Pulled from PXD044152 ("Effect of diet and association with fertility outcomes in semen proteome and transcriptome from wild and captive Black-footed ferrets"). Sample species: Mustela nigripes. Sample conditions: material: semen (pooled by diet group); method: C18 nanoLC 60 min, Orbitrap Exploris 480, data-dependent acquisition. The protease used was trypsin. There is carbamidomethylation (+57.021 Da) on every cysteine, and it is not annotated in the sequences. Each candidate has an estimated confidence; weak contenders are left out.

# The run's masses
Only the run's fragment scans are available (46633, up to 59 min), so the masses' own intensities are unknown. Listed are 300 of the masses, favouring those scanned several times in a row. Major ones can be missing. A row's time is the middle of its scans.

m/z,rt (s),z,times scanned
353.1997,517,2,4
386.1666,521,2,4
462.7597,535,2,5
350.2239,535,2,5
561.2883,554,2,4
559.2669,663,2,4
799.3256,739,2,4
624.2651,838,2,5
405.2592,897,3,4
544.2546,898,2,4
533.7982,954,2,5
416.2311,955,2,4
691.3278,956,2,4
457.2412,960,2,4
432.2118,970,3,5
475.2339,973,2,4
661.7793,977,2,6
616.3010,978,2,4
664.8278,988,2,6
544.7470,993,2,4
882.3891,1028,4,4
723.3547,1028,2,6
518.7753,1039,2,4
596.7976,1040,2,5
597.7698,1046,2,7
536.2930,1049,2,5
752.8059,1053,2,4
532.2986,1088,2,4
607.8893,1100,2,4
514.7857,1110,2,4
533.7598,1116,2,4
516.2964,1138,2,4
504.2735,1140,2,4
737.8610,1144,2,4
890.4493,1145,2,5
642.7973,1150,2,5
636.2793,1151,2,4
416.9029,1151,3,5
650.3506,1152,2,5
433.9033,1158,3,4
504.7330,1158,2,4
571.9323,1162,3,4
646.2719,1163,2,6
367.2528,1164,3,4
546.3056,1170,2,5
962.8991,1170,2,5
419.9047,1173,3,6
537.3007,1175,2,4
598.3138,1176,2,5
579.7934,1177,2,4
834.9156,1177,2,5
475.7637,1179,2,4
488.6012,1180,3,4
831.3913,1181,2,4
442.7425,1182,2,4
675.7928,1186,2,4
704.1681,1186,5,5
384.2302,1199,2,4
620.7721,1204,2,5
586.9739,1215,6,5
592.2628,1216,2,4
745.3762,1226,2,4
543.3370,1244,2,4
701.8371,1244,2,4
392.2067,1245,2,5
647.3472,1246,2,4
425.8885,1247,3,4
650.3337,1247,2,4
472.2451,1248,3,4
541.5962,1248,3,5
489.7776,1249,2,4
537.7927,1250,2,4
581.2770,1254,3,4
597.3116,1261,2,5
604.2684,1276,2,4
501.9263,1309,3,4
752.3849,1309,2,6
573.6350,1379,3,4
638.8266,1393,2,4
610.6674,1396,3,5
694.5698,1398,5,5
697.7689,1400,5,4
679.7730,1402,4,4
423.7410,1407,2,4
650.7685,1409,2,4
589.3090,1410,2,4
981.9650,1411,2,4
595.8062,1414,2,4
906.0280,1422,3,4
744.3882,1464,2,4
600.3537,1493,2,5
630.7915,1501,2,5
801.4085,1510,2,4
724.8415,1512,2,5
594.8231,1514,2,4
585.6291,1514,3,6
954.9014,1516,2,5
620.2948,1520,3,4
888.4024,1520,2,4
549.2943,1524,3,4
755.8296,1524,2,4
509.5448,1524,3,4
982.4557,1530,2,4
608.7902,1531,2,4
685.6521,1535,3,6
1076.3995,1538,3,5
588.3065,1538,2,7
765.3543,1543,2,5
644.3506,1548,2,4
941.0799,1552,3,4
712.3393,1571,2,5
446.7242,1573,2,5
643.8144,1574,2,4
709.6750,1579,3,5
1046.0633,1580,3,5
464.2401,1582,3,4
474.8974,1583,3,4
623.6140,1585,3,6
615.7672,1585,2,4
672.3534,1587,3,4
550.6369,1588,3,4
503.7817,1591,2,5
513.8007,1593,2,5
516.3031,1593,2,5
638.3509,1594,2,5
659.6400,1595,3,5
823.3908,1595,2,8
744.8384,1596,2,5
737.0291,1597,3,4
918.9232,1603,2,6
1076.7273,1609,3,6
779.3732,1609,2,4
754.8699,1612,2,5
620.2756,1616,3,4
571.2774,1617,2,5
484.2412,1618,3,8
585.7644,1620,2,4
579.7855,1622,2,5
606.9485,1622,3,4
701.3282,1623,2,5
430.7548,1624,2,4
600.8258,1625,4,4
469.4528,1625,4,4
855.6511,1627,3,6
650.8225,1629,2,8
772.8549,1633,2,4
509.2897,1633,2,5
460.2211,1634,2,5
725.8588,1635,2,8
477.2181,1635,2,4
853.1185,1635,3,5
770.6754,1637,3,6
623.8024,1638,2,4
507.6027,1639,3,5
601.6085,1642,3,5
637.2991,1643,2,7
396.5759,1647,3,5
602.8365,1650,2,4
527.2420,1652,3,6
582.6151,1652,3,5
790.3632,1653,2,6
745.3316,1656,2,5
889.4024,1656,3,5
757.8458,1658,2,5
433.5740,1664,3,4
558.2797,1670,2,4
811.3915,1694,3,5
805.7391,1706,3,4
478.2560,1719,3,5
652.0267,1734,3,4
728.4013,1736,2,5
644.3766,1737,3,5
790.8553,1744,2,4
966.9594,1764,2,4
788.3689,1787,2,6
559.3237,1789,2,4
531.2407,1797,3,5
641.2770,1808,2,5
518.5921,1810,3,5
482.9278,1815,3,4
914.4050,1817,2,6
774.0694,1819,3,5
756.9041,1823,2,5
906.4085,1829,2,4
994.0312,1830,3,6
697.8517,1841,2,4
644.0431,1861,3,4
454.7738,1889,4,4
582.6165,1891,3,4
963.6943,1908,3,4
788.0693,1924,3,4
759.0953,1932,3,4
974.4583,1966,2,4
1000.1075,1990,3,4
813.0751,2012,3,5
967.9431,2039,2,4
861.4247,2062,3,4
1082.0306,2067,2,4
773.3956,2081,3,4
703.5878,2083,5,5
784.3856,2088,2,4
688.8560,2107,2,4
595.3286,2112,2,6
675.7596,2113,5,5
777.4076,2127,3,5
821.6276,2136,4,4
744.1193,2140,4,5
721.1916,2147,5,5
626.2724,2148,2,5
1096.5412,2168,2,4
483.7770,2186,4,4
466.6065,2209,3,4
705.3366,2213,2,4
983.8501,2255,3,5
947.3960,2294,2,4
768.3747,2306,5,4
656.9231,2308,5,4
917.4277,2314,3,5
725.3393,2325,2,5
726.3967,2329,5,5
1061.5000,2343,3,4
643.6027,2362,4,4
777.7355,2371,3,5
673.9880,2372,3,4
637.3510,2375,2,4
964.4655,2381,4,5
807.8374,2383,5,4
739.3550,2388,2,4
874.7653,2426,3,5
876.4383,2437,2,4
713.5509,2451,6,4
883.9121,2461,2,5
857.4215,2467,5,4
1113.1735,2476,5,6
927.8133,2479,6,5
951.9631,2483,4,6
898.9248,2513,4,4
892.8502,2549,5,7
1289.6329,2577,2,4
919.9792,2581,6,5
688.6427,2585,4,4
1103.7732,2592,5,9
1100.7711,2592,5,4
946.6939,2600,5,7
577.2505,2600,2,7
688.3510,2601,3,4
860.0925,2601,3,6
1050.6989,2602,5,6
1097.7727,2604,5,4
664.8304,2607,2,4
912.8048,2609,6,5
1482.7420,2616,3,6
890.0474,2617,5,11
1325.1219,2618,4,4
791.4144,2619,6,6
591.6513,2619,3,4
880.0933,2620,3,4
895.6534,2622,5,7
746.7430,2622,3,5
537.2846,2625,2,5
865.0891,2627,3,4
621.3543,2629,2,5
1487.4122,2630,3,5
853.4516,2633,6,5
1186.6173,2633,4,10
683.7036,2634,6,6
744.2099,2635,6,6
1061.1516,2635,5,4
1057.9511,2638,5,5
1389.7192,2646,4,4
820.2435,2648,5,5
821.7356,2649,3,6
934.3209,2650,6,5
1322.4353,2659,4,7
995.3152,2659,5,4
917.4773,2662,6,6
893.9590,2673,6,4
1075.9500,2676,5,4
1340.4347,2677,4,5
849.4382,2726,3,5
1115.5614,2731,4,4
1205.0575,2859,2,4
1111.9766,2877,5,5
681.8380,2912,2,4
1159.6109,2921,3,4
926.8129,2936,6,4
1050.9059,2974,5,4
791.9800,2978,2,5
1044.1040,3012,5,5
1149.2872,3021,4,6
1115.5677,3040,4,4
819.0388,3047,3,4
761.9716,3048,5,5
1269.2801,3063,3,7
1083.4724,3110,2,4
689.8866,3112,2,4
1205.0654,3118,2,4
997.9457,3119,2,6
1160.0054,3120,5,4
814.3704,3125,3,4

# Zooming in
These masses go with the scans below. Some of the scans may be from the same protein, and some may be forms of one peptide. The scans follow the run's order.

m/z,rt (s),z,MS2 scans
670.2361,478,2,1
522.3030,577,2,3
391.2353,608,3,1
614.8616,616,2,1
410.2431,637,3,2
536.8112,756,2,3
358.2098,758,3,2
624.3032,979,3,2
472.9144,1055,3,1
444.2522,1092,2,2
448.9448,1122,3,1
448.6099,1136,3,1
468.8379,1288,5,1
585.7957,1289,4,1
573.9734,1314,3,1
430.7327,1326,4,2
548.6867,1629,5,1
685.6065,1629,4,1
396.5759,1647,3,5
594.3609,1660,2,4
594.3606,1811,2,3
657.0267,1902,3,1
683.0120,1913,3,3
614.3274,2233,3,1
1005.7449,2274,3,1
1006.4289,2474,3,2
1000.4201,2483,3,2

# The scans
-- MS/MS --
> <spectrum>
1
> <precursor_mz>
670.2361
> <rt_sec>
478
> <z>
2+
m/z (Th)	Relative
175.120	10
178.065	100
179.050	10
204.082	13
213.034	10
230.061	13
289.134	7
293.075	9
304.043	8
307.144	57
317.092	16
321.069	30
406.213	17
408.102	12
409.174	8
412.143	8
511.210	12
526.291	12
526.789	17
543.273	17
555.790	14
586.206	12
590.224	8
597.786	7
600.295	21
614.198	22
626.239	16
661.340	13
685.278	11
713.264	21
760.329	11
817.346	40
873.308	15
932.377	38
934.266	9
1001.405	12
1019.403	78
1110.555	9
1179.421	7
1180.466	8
Proposed peptide: CCSN(deam)GCGHVCK (99%)
Peak assignments:
y2-H2O: 289.134
a2: 293.075
y2: 307.144
b2: 321.069
y3: 406.213
b3: 408.102
y7^2+: 409.174
GCGH internal: 412.143
y4: 543.273
y10^2+: 590.224
y5: 600.295
y6: 760.329
y7: 817.346
y8: 932.377
b8: 934.266
y9-H2O: 1001.405
y9: 1019.403
y10: 1179.421

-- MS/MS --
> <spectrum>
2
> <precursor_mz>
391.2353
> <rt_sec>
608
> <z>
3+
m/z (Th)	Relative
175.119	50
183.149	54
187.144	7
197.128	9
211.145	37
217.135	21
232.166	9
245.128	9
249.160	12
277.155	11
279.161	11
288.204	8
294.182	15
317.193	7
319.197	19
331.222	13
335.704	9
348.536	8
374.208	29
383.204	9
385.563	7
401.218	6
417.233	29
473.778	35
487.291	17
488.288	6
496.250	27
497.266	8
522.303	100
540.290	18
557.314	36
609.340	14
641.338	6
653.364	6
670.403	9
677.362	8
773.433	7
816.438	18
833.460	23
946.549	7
Proposed peptide: KPIYIPERR (99%)
Peak assignments:
y1: 175.119
PI-CO internal: 183.149
PI internal: 211.145
IY-CO internal: 249.160
IY internal: 277.155
y4^2+: 279.161
y2: 331.222
y5^2+: 335.704
y8^3+: 348.536
PIY internal: 374.208
PER internal: 383.204
precursor-NH3^3+: 385.563
y6^2+: 417.233
y7^2+: 473.778
PIYI internal: 487.291
y8^2+: 522.303
y4-NH3: 540.290
y4: 557.314
y5-NH3: 653.364
y5: 670.403
y6-NH3: 816.438
y6: 833.460
y7: 946.549

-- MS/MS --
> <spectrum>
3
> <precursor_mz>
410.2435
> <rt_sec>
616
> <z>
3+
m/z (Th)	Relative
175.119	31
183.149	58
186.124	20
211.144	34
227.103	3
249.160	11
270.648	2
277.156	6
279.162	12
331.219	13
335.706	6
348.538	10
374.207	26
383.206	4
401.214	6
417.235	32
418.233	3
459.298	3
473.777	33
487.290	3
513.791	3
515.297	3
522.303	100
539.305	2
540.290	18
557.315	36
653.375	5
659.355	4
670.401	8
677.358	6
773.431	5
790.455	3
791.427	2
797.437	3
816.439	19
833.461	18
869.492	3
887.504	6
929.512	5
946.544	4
Relative to scan 2, the neutral mass is about 57.02 Da heavier. Shared peaks include that scan's y5, y5^2+, y6, y6^2+, y7, y7^2+, y8^2+ and y8^3+.
Proposed peptide: GKPIYIPERR (99%)
Peak assignments:
y1: 175.119
PI-CO internal: 183.149
b2: 186.124
PI internal: 211.144
PE internal: 227.103
IY-CO internal: 249.160
y4-NH3^2+: 270.648
IY internal: 277.156
y4^2+: 279.162
y2: 331.219
y5^2+: 335.706
y8^3+: 348.538
PIY internal: 374.207
PER internal: 383.206
y6^2+: 417.235
y7^2+: 473.777
PIYI internal: 487.290
y8-NH3^2+: 513.791
y8^2+: 522.303
y4-H2O: 539.305
y4-NH3: 540.290
y4: 557.315
y5-NH3: 653.375
y5: 670.401
y6-NH3: 816.439
y6: 833.461
y7-NH3: 929.512
y7: 946.544

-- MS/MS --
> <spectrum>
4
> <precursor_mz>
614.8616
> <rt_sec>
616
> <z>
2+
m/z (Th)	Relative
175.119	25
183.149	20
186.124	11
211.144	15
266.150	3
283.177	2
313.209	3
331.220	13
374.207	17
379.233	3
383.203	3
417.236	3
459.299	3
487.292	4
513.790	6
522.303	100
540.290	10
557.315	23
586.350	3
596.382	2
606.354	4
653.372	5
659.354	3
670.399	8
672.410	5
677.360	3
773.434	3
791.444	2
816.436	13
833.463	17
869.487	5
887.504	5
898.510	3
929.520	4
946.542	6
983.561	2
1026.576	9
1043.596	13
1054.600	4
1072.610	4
The same neutral mass as scan 3, in a different charge state and at about the same time. Recurring here: scan 3's y1, y2, y4, y5, y6, y6^2+, y7 and y8^2+.
Proposed peptide: GKPIYIPERR (99%)
Peak assignments:
y1: 175.119
PI-CO internal: 183.149
b2: 186.124
PI internal: 211.144
b3-NH3: 266.150
b3: 283.177
y2-H2O: 313.209
y2: 331.220
PIY internal: 374.207
b4-NH3: 379.233
PER internal: 383.203
y6^2+: 417.236
PIYI internal: 487.292
y8-NH3^2+: 513.790
y8^2+: 522.303
y4-NH3: 540.290
y4: 557.315
y9^2+: 586.350
precursor-NH3^2+: 606.354
y5-NH3: 653.372
y5: 670.399
b6: 672.410
y6-NH3: 816.436
y6: 833.463
b8: 898.510
y7-NH3: 929.520
y7: 946.542
y8-NH3: 1026.576
y8: 1043.596
b9: 1054.600

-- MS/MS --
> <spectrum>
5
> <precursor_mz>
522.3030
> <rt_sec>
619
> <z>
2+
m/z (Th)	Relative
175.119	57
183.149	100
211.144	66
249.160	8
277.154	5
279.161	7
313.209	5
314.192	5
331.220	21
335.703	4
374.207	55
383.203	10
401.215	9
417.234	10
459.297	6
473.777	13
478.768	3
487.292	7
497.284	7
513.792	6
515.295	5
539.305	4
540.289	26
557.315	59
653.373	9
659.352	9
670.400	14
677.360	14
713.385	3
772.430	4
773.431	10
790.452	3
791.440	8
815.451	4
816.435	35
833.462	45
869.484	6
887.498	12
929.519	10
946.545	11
Compared with scan 2, this peptide measures about 128.09 Da lighter. Shared peaks include that scan's y4, y4^2+, y5, y5^2+, y6, y6^2+, y7 and y7^2+.
Proposed peptide: PIYIPERR (99%)
Peak assignments:
y1: 175.119
a2: 183.149
b2: 211.144
IY-CO internal: 249.160
IY internal: 277.154
y4^2+: 279.161
y2-H2O: 313.209
y2-NH3: 314.192
y2: 331.220
y5^2+: 335.703
b3: 374.207
PER internal: 383.203
y6^2+: 417.234
a4: 459.297
y7^2+: 473.777
b4: 487.292
precursor-NH3^2+: 513.792
y4-H2O: 539.305
y4-NH3: 540.289
y4: 557.315
y5-NH3: 653.373
y5: 670.400
b6: 713.385
y6-H2O: 815.451
y6-NH3: 816.435
y6: 833.462
b7: 869.484
y7-NH3: 929.519
y7: 946.545

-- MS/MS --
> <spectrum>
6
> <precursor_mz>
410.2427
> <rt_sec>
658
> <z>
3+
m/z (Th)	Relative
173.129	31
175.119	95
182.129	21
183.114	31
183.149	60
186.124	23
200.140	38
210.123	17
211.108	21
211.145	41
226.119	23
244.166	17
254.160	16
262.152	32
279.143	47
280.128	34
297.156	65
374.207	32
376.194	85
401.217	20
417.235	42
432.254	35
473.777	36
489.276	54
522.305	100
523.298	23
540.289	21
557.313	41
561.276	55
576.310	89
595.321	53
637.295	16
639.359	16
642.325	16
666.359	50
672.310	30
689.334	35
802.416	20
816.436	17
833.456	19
Same neutral mass as scan 4, in a different charge state. Recurring here: that scan's b2, y1, y4, y6, y6^2+ and y8^2+.
Proposed peptide: GKPIYIPERR (99%)
Peak assignments:
y1: 175.119
b2: 186.124
PIY internal: 374.207
y6^2+: 417.235
y7^2+: 473.777
y8^2+: 522.305
y4-NH3: 540.289
y4: 557.313
y6-NH3: 816.436
y6: 833.456

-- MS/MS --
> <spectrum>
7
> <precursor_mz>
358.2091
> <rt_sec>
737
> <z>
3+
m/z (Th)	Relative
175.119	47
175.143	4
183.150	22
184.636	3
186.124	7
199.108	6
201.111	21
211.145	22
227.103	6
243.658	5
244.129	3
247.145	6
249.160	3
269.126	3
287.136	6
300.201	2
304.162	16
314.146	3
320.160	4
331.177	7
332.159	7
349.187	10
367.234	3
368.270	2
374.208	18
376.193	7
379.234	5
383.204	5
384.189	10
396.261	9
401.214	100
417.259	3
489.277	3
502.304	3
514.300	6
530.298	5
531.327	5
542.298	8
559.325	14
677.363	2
Compared with scan 6, this peptide measures about 156.10 Da lighter. The peaks in common include scan 6's b2 and y1. Moved by the same mass: that scan's y4 to 401.214 (y3 here), y6 to 677.363 (y5 here).
Proposed peptide: GKPIYIPER (99%)
Peak assignments:
y1: 175.119
PI-CO internal: 183.150
b2: 186.124
PE-CO internal: 199.108
y3^2+: 201.111
PI internal: 211.145
PE internal: 227.103
y2-NH3: 287.136
y2: 304.162
PIY internal: 374.208
b4-NH3: 379.234
y3-H2O: 383.204
y3-NH3: 384.189
b4: 396.261
y3: 401.214
KPIY internal: 502.304
y4: 514.300
a5: 531.327
b5-NH3: 542.298
b5: 559.325
y5: 677.363

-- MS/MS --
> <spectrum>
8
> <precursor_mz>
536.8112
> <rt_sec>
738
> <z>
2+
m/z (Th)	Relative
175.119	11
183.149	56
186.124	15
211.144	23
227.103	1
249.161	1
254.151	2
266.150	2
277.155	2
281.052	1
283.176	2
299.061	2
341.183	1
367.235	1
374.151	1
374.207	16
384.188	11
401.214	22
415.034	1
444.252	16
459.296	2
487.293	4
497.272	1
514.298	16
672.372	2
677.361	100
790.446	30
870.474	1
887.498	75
The same neutral mass as scan 7, at another charge and at about the same time. Recurring here: scan 7's b2, y1, y3, y4 and y5.
Proposed peptide: GKPIYIPER (99%)
Peak assignments:
y1: 175.119
PI-CO internal: 183.149
b2: 186.124
PI internal: 211.144
PE internal: 227.103
IY-CO internal: 249.161
b3-NH3: 266.150
IY internal: 277.155
b3: 283.176
PIY internal: 374.207
y3-NH3: 384.188
y3: 401.214
y7^2+: 444.252
PIYI internal: 487.293
y4-NH3: 497.272
y4: 514.298
y5: 677.361
y6: 790.446
y7-NH3: 870.474
y7: 887.498

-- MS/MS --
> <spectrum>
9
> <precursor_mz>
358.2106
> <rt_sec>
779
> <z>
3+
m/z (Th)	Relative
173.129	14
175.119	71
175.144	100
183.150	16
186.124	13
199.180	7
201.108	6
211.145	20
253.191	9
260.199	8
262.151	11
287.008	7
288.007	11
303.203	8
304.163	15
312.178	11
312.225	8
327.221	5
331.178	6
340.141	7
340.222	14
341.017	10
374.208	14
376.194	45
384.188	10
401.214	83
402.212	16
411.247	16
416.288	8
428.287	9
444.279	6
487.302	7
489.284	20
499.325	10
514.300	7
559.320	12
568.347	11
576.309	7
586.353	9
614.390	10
The same neutral mass as scan 8, in a different charge state. The peaks in common include scan 8's b2, y1, y3 and y4.
Proposed peptide: GKPIYIPER (98%)
Peak assignments:
y1: 175.119
b2: 186.124
y3^2+: 201.108
y2: 304.163
PIY internal: 374.208
y3-NH3: 384.188
y3: 401.214
y4: 514.300
b5: 559.320

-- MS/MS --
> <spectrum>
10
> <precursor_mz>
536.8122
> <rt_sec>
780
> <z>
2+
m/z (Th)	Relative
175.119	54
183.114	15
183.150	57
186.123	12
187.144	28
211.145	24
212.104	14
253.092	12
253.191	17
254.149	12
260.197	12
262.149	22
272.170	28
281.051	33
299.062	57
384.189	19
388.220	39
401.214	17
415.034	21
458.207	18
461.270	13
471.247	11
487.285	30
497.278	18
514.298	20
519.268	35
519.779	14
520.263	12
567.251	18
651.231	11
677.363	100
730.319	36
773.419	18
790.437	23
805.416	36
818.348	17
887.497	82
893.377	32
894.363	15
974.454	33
The same neutral mass as scan 9, in a different charge state and at about the same time. The peaks in common include that scan's b2, y1, y3 and y4.
Proposed peptide: GKPIYIPER (99%)
Peak assignments:
y1: 175.119
b2: 186.123
y3-NH3: 384.189
y3: 401.214
y4: 514.298
y5: 677.363
y6-NH3: 773.419
y6: 790.437
y7: 887.497

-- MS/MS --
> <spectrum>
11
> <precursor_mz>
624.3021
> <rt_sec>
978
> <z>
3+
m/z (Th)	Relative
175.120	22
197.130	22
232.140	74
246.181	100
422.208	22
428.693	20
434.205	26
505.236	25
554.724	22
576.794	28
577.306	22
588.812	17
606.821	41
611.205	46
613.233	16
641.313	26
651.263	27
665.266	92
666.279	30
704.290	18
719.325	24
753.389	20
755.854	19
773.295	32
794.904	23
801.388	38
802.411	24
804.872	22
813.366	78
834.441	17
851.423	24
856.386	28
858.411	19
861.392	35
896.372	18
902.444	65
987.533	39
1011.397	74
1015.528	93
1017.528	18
Proposed peptide: LGLMRDDTIHENDDVK (90%)
Peak assignments:
y2: 246.181
y7^2+: 428.693
b10^2+: 576.794
b11^2+: 641.313
y6: 719.325
b13^2+: 755.854
b7: 801.388
b14^2+: 813.366
y7: 856.386
b8: 902.444
a9: 987.533
b9: 1015.528

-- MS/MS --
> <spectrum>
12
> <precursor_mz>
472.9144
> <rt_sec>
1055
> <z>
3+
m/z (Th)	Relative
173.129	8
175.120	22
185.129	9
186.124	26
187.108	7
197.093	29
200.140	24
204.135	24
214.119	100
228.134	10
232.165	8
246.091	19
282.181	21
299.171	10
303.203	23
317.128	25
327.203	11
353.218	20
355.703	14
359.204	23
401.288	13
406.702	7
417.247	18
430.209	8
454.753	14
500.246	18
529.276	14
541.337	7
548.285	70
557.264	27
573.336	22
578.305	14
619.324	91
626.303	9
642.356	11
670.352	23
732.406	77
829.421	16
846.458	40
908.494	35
Proposed peptide: unknown
Seems to contain ions of: VNLAMNVGK (2+), giving y2 204.135, b2 214.119, y3 303.203, b3 327.203, y4 417.247, b5 529.276, y5 548.285, y6 619.324, y7 732.406

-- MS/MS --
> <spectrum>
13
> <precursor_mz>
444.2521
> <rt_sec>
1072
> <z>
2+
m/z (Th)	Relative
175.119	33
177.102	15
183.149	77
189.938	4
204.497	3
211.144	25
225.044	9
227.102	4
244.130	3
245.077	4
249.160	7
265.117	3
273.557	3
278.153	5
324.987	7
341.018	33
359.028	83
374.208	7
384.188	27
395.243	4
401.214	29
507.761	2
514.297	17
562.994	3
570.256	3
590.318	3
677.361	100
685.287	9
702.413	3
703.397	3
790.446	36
Against scan 5, this peptide measures about 156.10 Da lighter. The peaks in common include that scan's b2, b3 and y1. Shifted by that mass: that scan's y4 to 401.214 (y3 here), y5 to 514.297 (y4 here), y6 to 677.361 (y5 here), y7 to 790.446 (y6 here).
Proposed peptide: PIYIPER (99%)
Peak assignments:
y1: 175.119
a2: 183.149
b2: 211.144
PE internal: 227.102
b3: 374.208
y3-NH3: 384.188
y3: 401.214
y4: 514.297
y5: 677.361
y6: 790.446

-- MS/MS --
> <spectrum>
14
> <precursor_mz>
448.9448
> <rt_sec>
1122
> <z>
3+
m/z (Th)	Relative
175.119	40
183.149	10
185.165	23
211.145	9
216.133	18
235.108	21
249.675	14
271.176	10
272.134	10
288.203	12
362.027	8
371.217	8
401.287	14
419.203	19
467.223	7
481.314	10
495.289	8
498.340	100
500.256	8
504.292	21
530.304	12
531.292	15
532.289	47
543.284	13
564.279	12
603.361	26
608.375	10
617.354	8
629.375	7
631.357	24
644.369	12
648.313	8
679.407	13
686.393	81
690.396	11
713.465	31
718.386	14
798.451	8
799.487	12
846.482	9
Proposed peptide: RDFIVSKPILR as its M+1 isotope (99%)
Peak assignments:
y1: 175.119
PI-CO internal: 183.149
PI internal: 211.145
SK internal: 216.133
y4^2+: 249.675
y2-NH3: 271.176
b2: 272.134
y2: 288.203
y3: 401.287
b3: 419.203
y4-NH3: 481.314
y4: 498.340
a4: 504.292
b4: 532.289
a5: 603.361
b5: 631.357
a6: 690.396
y6: 713.465
b6: 718.386
b7: 846.482

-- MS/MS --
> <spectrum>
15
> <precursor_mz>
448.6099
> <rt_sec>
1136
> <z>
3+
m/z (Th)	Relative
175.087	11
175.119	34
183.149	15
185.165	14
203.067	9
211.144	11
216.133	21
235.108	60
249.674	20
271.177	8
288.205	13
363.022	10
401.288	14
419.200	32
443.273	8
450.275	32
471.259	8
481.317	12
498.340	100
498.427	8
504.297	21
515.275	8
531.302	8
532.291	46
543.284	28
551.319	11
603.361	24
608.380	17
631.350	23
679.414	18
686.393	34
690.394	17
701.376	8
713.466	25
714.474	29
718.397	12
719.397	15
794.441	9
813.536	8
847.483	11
Proposed peptide: RDFIVSKPILR (99%)
Peak assignments:
y1: 175.119
PI-CO internal: 183.149
PI internal: 211.144
SK internal: 216.133
y4^2+: 249.674
y2-NH3: 271.177
y2: 288.205
y3: 401.288
b3: 419.200
y4-NH3: 481.317
y4: 498.340
a4: 504.297
b4: 532.291
a5: 603.361
b5: 631.350
a6: 690.394
y6: 713.466
b6: 718.397

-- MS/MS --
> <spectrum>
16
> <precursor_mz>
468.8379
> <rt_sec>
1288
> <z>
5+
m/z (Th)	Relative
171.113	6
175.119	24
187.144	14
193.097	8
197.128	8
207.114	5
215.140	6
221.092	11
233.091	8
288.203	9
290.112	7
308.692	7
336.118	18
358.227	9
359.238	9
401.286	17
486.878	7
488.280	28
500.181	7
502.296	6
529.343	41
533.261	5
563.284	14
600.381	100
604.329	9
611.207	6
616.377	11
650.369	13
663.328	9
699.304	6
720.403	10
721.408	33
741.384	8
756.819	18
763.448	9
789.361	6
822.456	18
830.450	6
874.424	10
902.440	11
Proposed peptide: LGLMRDDTIHENDDVKEAIR (90%)
Peak assignments:
b2: 171.113
y1: 175.119
y2: 288.203
y5^2+: 308.692
y6^2+: 358.227
y3: 359.238
y4: 488.280
y5: 616.377
y11^2+: 663.328
b8: 902.440
Further peaks fit a co-eluting peptide: DGYAQILR (2+), giving b3 336.118, y3 401.286, y4 529.343, y5 600.381, y6 763.448

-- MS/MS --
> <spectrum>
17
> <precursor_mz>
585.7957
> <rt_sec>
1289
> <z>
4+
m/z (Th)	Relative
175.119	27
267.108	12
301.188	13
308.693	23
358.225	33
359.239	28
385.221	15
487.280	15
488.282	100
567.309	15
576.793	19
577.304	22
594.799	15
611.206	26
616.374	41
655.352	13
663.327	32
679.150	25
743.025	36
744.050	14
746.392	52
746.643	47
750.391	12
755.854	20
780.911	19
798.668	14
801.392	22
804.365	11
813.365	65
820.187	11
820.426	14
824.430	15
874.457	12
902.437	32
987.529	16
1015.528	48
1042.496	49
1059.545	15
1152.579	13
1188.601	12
Same neutral mass as scan 16, at another charge and at about the same time. Recurring here: scan 16's b8, y1, y3, y4, y5, y5^2+, y6^2+ and y11^2+.
Proposed peptide: LGLMRDDTIHENDDVKEAIR (99%)
Peak assignments:
y1: 175.119
HE internal: 267.108
y5^2+: 308.693
y6^2+: 358.225
y3: 359.239
y4: 488.282
b10^2+: 576.793
y10^2+: 594.799
y5: 616.374
y11^2+: 663.327
y19^3+: 743.025
b13^2+: 755.854
b7: 801.392
b14-H2O^2+: 804.365
b14^2+: 813.365
b8: 902.437
a9: 987.529
b9: 1015.528
y9-NH3: 1042.496
y9: 1059.545
b10: 1152.579
y10: 1188.601

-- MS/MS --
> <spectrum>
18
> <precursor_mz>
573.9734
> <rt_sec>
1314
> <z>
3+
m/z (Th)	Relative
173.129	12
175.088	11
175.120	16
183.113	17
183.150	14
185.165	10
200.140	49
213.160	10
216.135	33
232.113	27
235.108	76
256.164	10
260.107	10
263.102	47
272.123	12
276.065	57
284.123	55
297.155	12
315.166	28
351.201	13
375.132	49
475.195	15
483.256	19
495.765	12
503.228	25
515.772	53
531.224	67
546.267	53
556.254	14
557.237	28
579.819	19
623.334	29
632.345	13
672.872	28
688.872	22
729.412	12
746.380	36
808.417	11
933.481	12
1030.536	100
Proposed peptide: DFIVSKPILRDCEK (90%)
Peak assignments:
a2: 235.108
b2: 263.102
y8^2+: 515.772
y9^2+: 579.819
y10^2+: 623.334
y11^2+: 672.872
y12^2+: 729.412
y7: 933.481
y8: 1030.536

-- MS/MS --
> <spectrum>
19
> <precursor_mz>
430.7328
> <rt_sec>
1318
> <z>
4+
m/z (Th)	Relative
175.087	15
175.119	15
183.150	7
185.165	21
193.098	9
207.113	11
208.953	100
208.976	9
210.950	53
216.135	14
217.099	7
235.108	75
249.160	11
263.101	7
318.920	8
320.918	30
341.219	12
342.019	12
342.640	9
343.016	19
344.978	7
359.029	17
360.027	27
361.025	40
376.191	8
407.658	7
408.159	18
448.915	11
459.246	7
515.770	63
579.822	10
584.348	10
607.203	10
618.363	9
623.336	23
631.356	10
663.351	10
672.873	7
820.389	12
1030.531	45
The same neutral mass as scan 18, in a different charge state and at about the same time. Recurring here: scan 18's b2, y8, y8^2+, y9^2+, y10^2+ and y11^2+.
Proposed peptide: DFIVSKPILRDCEK (90%)
Peak assignments:
a2: 235.108
b2: 263.101
b3: 376.191
y11^3+: 448.915
y8^2+: 515.770
y9^2+: 579.822
y10^2+: 623.336
y11^2+: 672.873
y6: 820.389
y8: 1030.531

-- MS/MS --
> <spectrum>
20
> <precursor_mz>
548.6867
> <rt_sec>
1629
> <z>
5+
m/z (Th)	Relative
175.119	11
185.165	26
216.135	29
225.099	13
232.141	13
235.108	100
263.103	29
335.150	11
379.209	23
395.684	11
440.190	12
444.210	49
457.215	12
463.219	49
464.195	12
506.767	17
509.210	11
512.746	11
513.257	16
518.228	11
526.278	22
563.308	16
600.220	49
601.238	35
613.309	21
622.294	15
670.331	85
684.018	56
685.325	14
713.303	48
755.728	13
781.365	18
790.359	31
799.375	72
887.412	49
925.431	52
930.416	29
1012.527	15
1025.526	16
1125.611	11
Proposed peptide: DFIVSKPILRDCEKIPNIHECR (90%)
Peak assignments:
y1: 175.119
a2: 235.108
b2: 263.103
y2: 335.150
y7^2+: 463.219
y3: 464.195
y16^3+: 684.018
y18^3+: 755.728
y7: 925.431
y16^2+: 1025.526
Further peaks fit a co-eluting peptide: SHNTCIMEGSFFGR (3+), giving b2 225.099, y2 232.141, y3 379.209, b4 440.190, y4 526.278, b5 600.220, y5 613.309, y6 670.331, b6 713.303, y7 799.375, y8 930.416

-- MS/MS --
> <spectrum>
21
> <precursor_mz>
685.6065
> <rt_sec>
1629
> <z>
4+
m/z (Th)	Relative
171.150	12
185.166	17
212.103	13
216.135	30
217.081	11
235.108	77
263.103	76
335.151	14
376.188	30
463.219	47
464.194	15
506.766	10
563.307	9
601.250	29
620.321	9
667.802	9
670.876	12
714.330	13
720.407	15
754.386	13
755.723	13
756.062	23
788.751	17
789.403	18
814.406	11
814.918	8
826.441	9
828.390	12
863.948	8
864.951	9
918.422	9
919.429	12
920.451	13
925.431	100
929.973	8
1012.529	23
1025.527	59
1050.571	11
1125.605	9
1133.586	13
The same neutral mass as scan 20, at another charge and at about the same time. The peaks in common include scan 20's b2, y2, y3, y7, y7^2+, y16^2+ and y18^3+.
Proposed peptide: DFIVSKPILRDCEKIPNIHECR (99%)
Peak assignments:
PN internal: 212.103
SK internal: 216.135
a2: 235.108
b2: 263.103
y2: 335.151
b3: 376.188
y7^2+: 463.219
y3: 464.194
y4: 601.250
y5: 714.330
y18^3+: 755.723
y18^3+ isotope: 756.062
y19^3+: 788.751
y20^3+: 826.441
y6: 828.390
y14^2+: 920.451
y7: 925.431
y16^2+: 1025.527

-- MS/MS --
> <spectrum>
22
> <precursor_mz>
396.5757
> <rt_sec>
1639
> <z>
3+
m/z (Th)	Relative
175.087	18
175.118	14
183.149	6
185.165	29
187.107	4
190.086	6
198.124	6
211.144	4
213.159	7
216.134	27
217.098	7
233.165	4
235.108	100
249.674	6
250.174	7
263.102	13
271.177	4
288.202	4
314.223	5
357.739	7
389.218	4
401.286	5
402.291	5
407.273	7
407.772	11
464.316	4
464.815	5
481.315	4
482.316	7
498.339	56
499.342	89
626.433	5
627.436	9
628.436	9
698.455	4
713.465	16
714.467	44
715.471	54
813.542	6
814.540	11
Relative to scan 15, this peptide measures about 156.10 Da lighter. The peaks in common include scan 15's y1, y2, y3, y4, y4^2+ and y6. Shifted by that mass: scan 15's b3 to 263.102 (b2 here).
Proposed peptide: DFIVSKPILR (99%)
Peak assignments:
y1: 175.118
a2: 235.108
y4^2+: 249.674
b2: 263.102
y2-NH3: 271.177
y2: 288.202
y3: 401.286
y4-NH3: 481.315
y4: 498.339
y5: 626.433
y6: 713.465

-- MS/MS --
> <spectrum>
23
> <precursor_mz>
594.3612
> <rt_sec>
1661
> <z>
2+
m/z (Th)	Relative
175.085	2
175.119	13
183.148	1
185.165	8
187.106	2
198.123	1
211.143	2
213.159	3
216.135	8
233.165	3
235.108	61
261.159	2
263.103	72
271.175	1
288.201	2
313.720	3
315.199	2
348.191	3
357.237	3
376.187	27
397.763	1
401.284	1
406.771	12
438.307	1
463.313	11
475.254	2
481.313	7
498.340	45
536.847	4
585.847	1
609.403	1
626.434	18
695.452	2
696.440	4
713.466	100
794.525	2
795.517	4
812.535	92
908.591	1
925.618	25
The same neutral mass as scan 22, in a different charge state and at about the same time. The peaks in common include scan 22's b2, y1, y2, y3, y4, y5 and y6.
Proposed peptide: DFIVSKPILR (99%)
Peak assignments:
y1: 175.119
PI-CO internal: 183.148
IV-CO internal: 185.165
VS internal: 187.106
SK-H2O internal: 198.123
PI internal: 211.143
IV internal: 213.159
SK internal: 216.135
FI-CO internal: 233.165
a2: 235.108
FI internal: 261.159
b2: 263.103
y2-NH3: 271.175
y2: 288.201
y5^2+: 313.720
a3: 348.191
y6^2+: 357.237
b3: 376.187
y7-H2O^2+: 397.763
y3: 401.284
y7^2+: 406.771
y8^2+: 463.313
b4: 475.254
y4-NH3: 481.313
y4: 498.340
y9^2+: 536.847
precursor-NH3^2+: 585.847
y5-NH3: 609.403
y5: 626.434
y6-H2O: 695.452
y6-NH3: 696.440
y6: 713.466
y7-H2O: 794.525
y7: 812.535
y8-NH3: 908.591
y8: 925.618

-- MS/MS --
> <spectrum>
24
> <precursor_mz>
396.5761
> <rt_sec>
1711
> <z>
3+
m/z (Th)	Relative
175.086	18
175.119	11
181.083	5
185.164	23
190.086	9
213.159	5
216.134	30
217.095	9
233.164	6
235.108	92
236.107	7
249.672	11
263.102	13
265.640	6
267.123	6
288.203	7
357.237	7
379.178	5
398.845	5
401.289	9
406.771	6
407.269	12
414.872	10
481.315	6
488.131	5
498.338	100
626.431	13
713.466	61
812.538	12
The same precursor as scan 22. The peaks in common include scan 22's b2, y1, y2, y3, y4, y4^2+, y5 and y6.
Proposed peptide: DFIVSKPILR (99%)
Peak assignments:
y1: 175.119
IV-CO internal: 185.164
IV internal: 213.159
SK internal: 216.134
a2: 235.108
y4^2+: 249.672
b2: 263.102
y2: 288.203
y6^2+: 357.237
y3: 401.289
y7^2+: 406.771
y4-NH3: 481.315
y4: 498.338
y5: 626.431
y6: 713.466
y7: 812.538

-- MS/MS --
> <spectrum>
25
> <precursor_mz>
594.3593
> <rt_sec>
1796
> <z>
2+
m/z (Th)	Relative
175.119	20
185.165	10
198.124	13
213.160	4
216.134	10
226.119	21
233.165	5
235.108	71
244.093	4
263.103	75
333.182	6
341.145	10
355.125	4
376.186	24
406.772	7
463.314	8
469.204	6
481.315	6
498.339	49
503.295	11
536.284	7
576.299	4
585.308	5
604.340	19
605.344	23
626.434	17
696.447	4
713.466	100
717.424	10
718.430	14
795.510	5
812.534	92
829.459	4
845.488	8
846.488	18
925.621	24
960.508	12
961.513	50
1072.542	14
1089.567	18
Same neutral mass as scan 22, in a different charge state, but 3 min later. Recurring here: scan 22's b2, y1, y4, y5 and y6.
Proposed peptide: DFIVSKPILR (99%)
Peak assignments:
y1: 175.119
IV-CO internal: 185.165
SK-H2O internal: 198.124
IV internal: 213.160
SK internal: 216.134
a2: 235.108
b2: 263.103
b3: 376.186
y7^2+: 406.772
y8^2+: 463.314
y4-NH3: 481.315
y4: 498.339
y5: 626.434
y6: 713.466
y7-NH3: 795.510
y7: 812.534
y8: 925.621

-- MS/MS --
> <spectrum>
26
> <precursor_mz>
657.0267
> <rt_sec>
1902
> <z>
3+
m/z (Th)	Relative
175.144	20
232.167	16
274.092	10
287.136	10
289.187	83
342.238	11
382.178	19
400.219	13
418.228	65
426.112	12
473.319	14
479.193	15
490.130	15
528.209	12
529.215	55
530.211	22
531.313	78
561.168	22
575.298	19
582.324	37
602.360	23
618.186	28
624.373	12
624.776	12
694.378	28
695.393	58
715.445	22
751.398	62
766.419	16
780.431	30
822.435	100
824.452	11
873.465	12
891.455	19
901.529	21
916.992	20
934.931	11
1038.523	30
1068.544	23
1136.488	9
Proposed peptide: (ac)-ASRPAVAASSQWLEGIRK (90%)
Peak assignments:
b9-H2O^2+: 418.228
y4: 473.319
y5: 602.360
y6: 715.445
b8: 766.419
y7: 901.529
b11: 1068.544

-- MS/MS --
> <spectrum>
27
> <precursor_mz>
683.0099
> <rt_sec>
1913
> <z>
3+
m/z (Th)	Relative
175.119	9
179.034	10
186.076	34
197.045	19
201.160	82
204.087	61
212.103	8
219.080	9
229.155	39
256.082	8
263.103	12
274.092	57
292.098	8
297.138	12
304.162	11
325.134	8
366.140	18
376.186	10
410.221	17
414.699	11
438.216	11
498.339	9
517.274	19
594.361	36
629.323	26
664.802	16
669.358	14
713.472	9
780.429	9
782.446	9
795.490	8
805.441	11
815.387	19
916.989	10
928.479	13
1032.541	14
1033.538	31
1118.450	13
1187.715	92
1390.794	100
Proposed peptide: DFIVS(O-HexNAc2Hex1NeuAc1)KPILR (90%)
Peak assignments:
y1: 175.119
oxonium HexNAc-H2O: 186.076
oxonium HexNAc: 204.087
b2: 263.103
oxonium NeuAc-H2O: 274.092
oxonium HexHexNAc: 366.140
b3: 376.186
y4: 498.339
Y0^2+: 594.361
y6: 713.472
Y0: 1187.715
Y1: 1390.794

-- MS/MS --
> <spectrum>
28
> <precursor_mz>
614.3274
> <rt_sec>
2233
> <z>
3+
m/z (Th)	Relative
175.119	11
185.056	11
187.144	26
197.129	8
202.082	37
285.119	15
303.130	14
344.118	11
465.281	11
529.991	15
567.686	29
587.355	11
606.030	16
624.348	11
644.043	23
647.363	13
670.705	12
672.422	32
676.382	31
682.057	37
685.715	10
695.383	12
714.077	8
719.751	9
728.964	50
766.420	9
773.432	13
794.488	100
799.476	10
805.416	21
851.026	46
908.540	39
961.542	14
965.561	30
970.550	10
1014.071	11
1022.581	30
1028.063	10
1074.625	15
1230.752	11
Compared with scan 26, the neutral mass is about 128.10 Da lighter. The peaks in common include scan 26's b8. Shifted by that mass: that scan's y6 to 587.355 (y5 here), y7 to 773.432 (y6 here).
Proposed peptide: (ac)-ASRPAVAASSQWLEGIR (90%)
Peak assignments:
y1: 175.119
y5: 587.355
b6: 624.348
b7: 695.383
b8: 766.420
y6: 773.432

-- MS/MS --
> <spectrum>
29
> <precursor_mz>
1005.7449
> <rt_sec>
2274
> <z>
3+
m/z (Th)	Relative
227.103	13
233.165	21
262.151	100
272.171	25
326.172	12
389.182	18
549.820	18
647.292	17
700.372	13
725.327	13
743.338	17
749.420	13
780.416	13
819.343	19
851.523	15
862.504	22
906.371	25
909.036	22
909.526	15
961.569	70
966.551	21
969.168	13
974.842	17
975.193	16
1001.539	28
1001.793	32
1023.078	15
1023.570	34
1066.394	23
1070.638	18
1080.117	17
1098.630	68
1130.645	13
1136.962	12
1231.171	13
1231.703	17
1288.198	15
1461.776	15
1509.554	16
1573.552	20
Proposed peptide: ASVCPEVPEGVFGICAEM(ox)CSGDQSCPR (90%)
Peak assignments:
y2: 272.171
y5: 647.292
b7-H2O: 725.327
b7: 743.338
y7: 819.343
y8: 906.371
y9: 1066.394
y20^2+: 1136.962
y13-CH4SO: 1509.554
y13: 1573.552

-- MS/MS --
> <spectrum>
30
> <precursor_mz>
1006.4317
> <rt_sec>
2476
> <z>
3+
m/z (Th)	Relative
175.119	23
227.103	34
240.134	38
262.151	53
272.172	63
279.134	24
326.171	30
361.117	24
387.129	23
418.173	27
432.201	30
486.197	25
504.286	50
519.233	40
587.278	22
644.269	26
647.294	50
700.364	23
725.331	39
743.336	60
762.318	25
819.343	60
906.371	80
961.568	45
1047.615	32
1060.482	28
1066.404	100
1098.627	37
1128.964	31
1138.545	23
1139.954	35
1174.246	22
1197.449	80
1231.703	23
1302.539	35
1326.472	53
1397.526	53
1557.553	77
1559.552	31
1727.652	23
Proposed peptide: ASVCPEVP(ox)EGVFGICAEMCSGDQSCPR as its M+2 isotope (90%)
Peak assignments:
y1: 175.119
PE internal: 227.103
b3-H2O: 240.134
y2: 272.172
PEV internal: 326.171
CAE internal: 361.117
CPE internal: 387.129
b4: 418.173
y3: 432.201
VCPE internal: 486.197
y4: 519.233
b6: 644.269
y5: 647.294
b7-H2O: 725.331
b7: 743.336
y6: 762.318
y7: 819.343
y8: 906.371
y9: 1066.404
y10: 1197.449
y11: 1326.472
y12: 1397.526
y13: 1557.553
y15: 1727.652

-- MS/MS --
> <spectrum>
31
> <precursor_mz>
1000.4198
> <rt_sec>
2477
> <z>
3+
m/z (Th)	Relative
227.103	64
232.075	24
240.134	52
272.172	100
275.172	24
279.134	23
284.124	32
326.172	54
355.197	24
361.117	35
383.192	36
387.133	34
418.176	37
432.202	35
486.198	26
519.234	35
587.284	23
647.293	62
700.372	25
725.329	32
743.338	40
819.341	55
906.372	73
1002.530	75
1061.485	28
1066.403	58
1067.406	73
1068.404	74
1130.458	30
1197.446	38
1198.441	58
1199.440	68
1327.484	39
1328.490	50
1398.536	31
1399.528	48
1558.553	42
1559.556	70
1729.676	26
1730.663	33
Compared with scan 29, this peptide measures about 15.98 Da lighter. The peaks in common include scan 29's b7, y2, y5, y7, y8 and y9.
Proposed peptide: ASVCPEVPEGVFGICAEMCSGDQSCPR (90%)
Peak assignments:
b3-H2O: 240.134
y2: 272.172
PEG internal: 284.124
PEV internal: 326.172
CAE internal: 361.117
VPEG internal: 383.192
CPE internal: 387.133
b4: 418.176
y3: 432.202
VCPE internal: 486.198
y4: 519.234
PEGVFG internal: 587.284
y5: 647.293
b7-H2O: 725.329
b7: 743.338
y7: 819.341
y8: 906.372
y9: 1066.403
y9 isotope: 1067.406
y9 2nd isotope: 1068.404
y10: 1197.446

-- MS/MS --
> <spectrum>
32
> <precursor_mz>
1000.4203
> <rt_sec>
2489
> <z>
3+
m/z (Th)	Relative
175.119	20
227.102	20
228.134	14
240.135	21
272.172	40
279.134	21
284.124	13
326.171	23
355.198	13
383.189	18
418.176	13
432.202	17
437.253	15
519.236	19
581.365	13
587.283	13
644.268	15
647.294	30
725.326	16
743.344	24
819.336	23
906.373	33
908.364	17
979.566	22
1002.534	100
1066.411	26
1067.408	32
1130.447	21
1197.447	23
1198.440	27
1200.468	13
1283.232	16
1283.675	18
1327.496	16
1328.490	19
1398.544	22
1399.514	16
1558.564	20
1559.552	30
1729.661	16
The same precursor as scan 31 and at about the same time. Recurring here: that scan's y2, y3, y4, y5, y7, y8, y9 and y10.
Proposed peptide: ASVCPEVPEGVFGICAEMCSGDQSCPR (90%)
Peak assignments:
y1: 175.119
b3-H2O: 240.135
y2: 272.172
PEG internal: 284.124
PEV internal: 326.171
b4: 418.176
y3: 432.202
y4: 519.236
PEGVFG internal: 587.283
b6: 644.268
y5: 647.294
b7-H2O: 725.326
b7: 743.344
y7: 819.336
y8: 906.373
y9: 1066.411
y9 isotope: 1067.408
y10: 1197.447
y10 isotope: 1198.440

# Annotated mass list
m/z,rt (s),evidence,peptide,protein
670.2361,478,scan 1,CCSN(deam)GCGHVCK,WAP domain-containing protein (M3YU76)
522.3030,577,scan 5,PIYIPERR,WAP domain-containing protein (M3Z1Q1)
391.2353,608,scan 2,KPIYIPERR,WAP domain-containing protein (M3Z1Q1)
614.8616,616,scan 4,GKPIYIPERR,WAP domain-containing protein (M3Z1Q1)
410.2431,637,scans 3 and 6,GKPIYIPERR,WAP domain-containing protein (M3Z1Q1)
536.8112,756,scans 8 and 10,GKPIYIPER,WAP domain-containing protein (M3Z1Q1)
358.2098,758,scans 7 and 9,GKPIYIPER,WAP domain-containing protein (M3Z1Q1)
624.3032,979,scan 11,LGLMRDDTIHENDDVK,Cytochrome b-c1 complex subunit 7 (A0A8U0T2M5)
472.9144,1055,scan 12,unassigned,-
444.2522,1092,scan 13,PIYIPER,WAP domain-containing protein (M3Z1Q1)
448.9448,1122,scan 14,RDFIVSKPILR as its M+1 isotope,WAP domain-containing protein (M3Z1Q1)
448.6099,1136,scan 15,RDFIVSKPILR,WAP domain-containing protein (M3Z1Q1)
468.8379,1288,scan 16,LGLMRDDTIHENDDVKEAIR,Cytochrome b-c1 complex subunit 7 (A0A8U0T2M5)
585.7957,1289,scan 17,LGLMRDDTIHENDDVKEAIR,Cytochrome b-c1 complex subunit 7 (A0A8U0T2M5)
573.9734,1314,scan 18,DFIVSKPILRDCEK,WAP domain-containing protein (M3Z1Q1)
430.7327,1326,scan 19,DFIVSKPILRDCEK,WAP domain-containing protein (M3Z1Q1)
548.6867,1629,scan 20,DFIVSKPILRDCEKIPNIHECR,WAP domain-containing protein (M3Z1Q1)
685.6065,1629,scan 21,DFIVSKPILRDCEKIPNIHECR,WAP domain-containing protein (M3Z1Q1)
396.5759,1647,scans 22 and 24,DFIVSKPILR,WAP domain-containing protein (M3Z1Q1)
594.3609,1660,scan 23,DFIVSKPILR,WAP domain-containing protein (M3Z1Q1)
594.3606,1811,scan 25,DFIVSKPILR,WAP domain-containing protein (M3Z1Q1)
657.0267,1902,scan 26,(ac)-ASRPAVAASSQWLEGIRK,Cytochrome b-c1 complex subunit 7 (A0A8U0T2M5)
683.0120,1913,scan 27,DFIVS(O-HexNAc2Hex1NeuAc1)KPILR,WAP domain-containing protein (M3Z1Q1)
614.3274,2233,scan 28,(ac)-ASRPAVAASSQWLEGIR,Cytochrome b-c1 complex subunit 7 (A0A8U0T2M5)
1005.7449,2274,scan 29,ASVCPEVPEGVFGICAEM(ox)CSGDQSCPR,WAP domain-containing protein (M3YU76)
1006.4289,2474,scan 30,ASVCPEVP(ox)EGVFGICAEMCSGDQSCPR as its M+2 isotope,WAP domain-containing protein (M3YU76)
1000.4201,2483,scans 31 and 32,ASVCPEVPEGVFGICAEMCSGDQSCPR,WAP domain-containing protein (M3YU76)

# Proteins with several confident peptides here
- Scans 1, 29, 30, 31 and 32: 2 peptides of WAP domain-containing protein (M3YU76, Mustela putorius). These scans cover residues 33-59 and 63-73 of its 77 residues.
- Scans 2, 3, 4, 5, 6, 7, 8, 9, 10, 13, 14, 15, 18, 19, 20, 21, 22, 23, 24, 25 and 27: 9 peptides of WAP domain-containing protein (M3Z1Q1, Mustela putorius). These scans cover residues 25-56 of its 105 residues.
- Scans 11, 16, 17, 26 and 28: 4 peptides of Cytochrome b-c1 complex subunit 7 (LOC101680018, A0A8U0T2M5, Mustela putorius). These scans cover residues 2-19 and 30-49 of its 111 residues.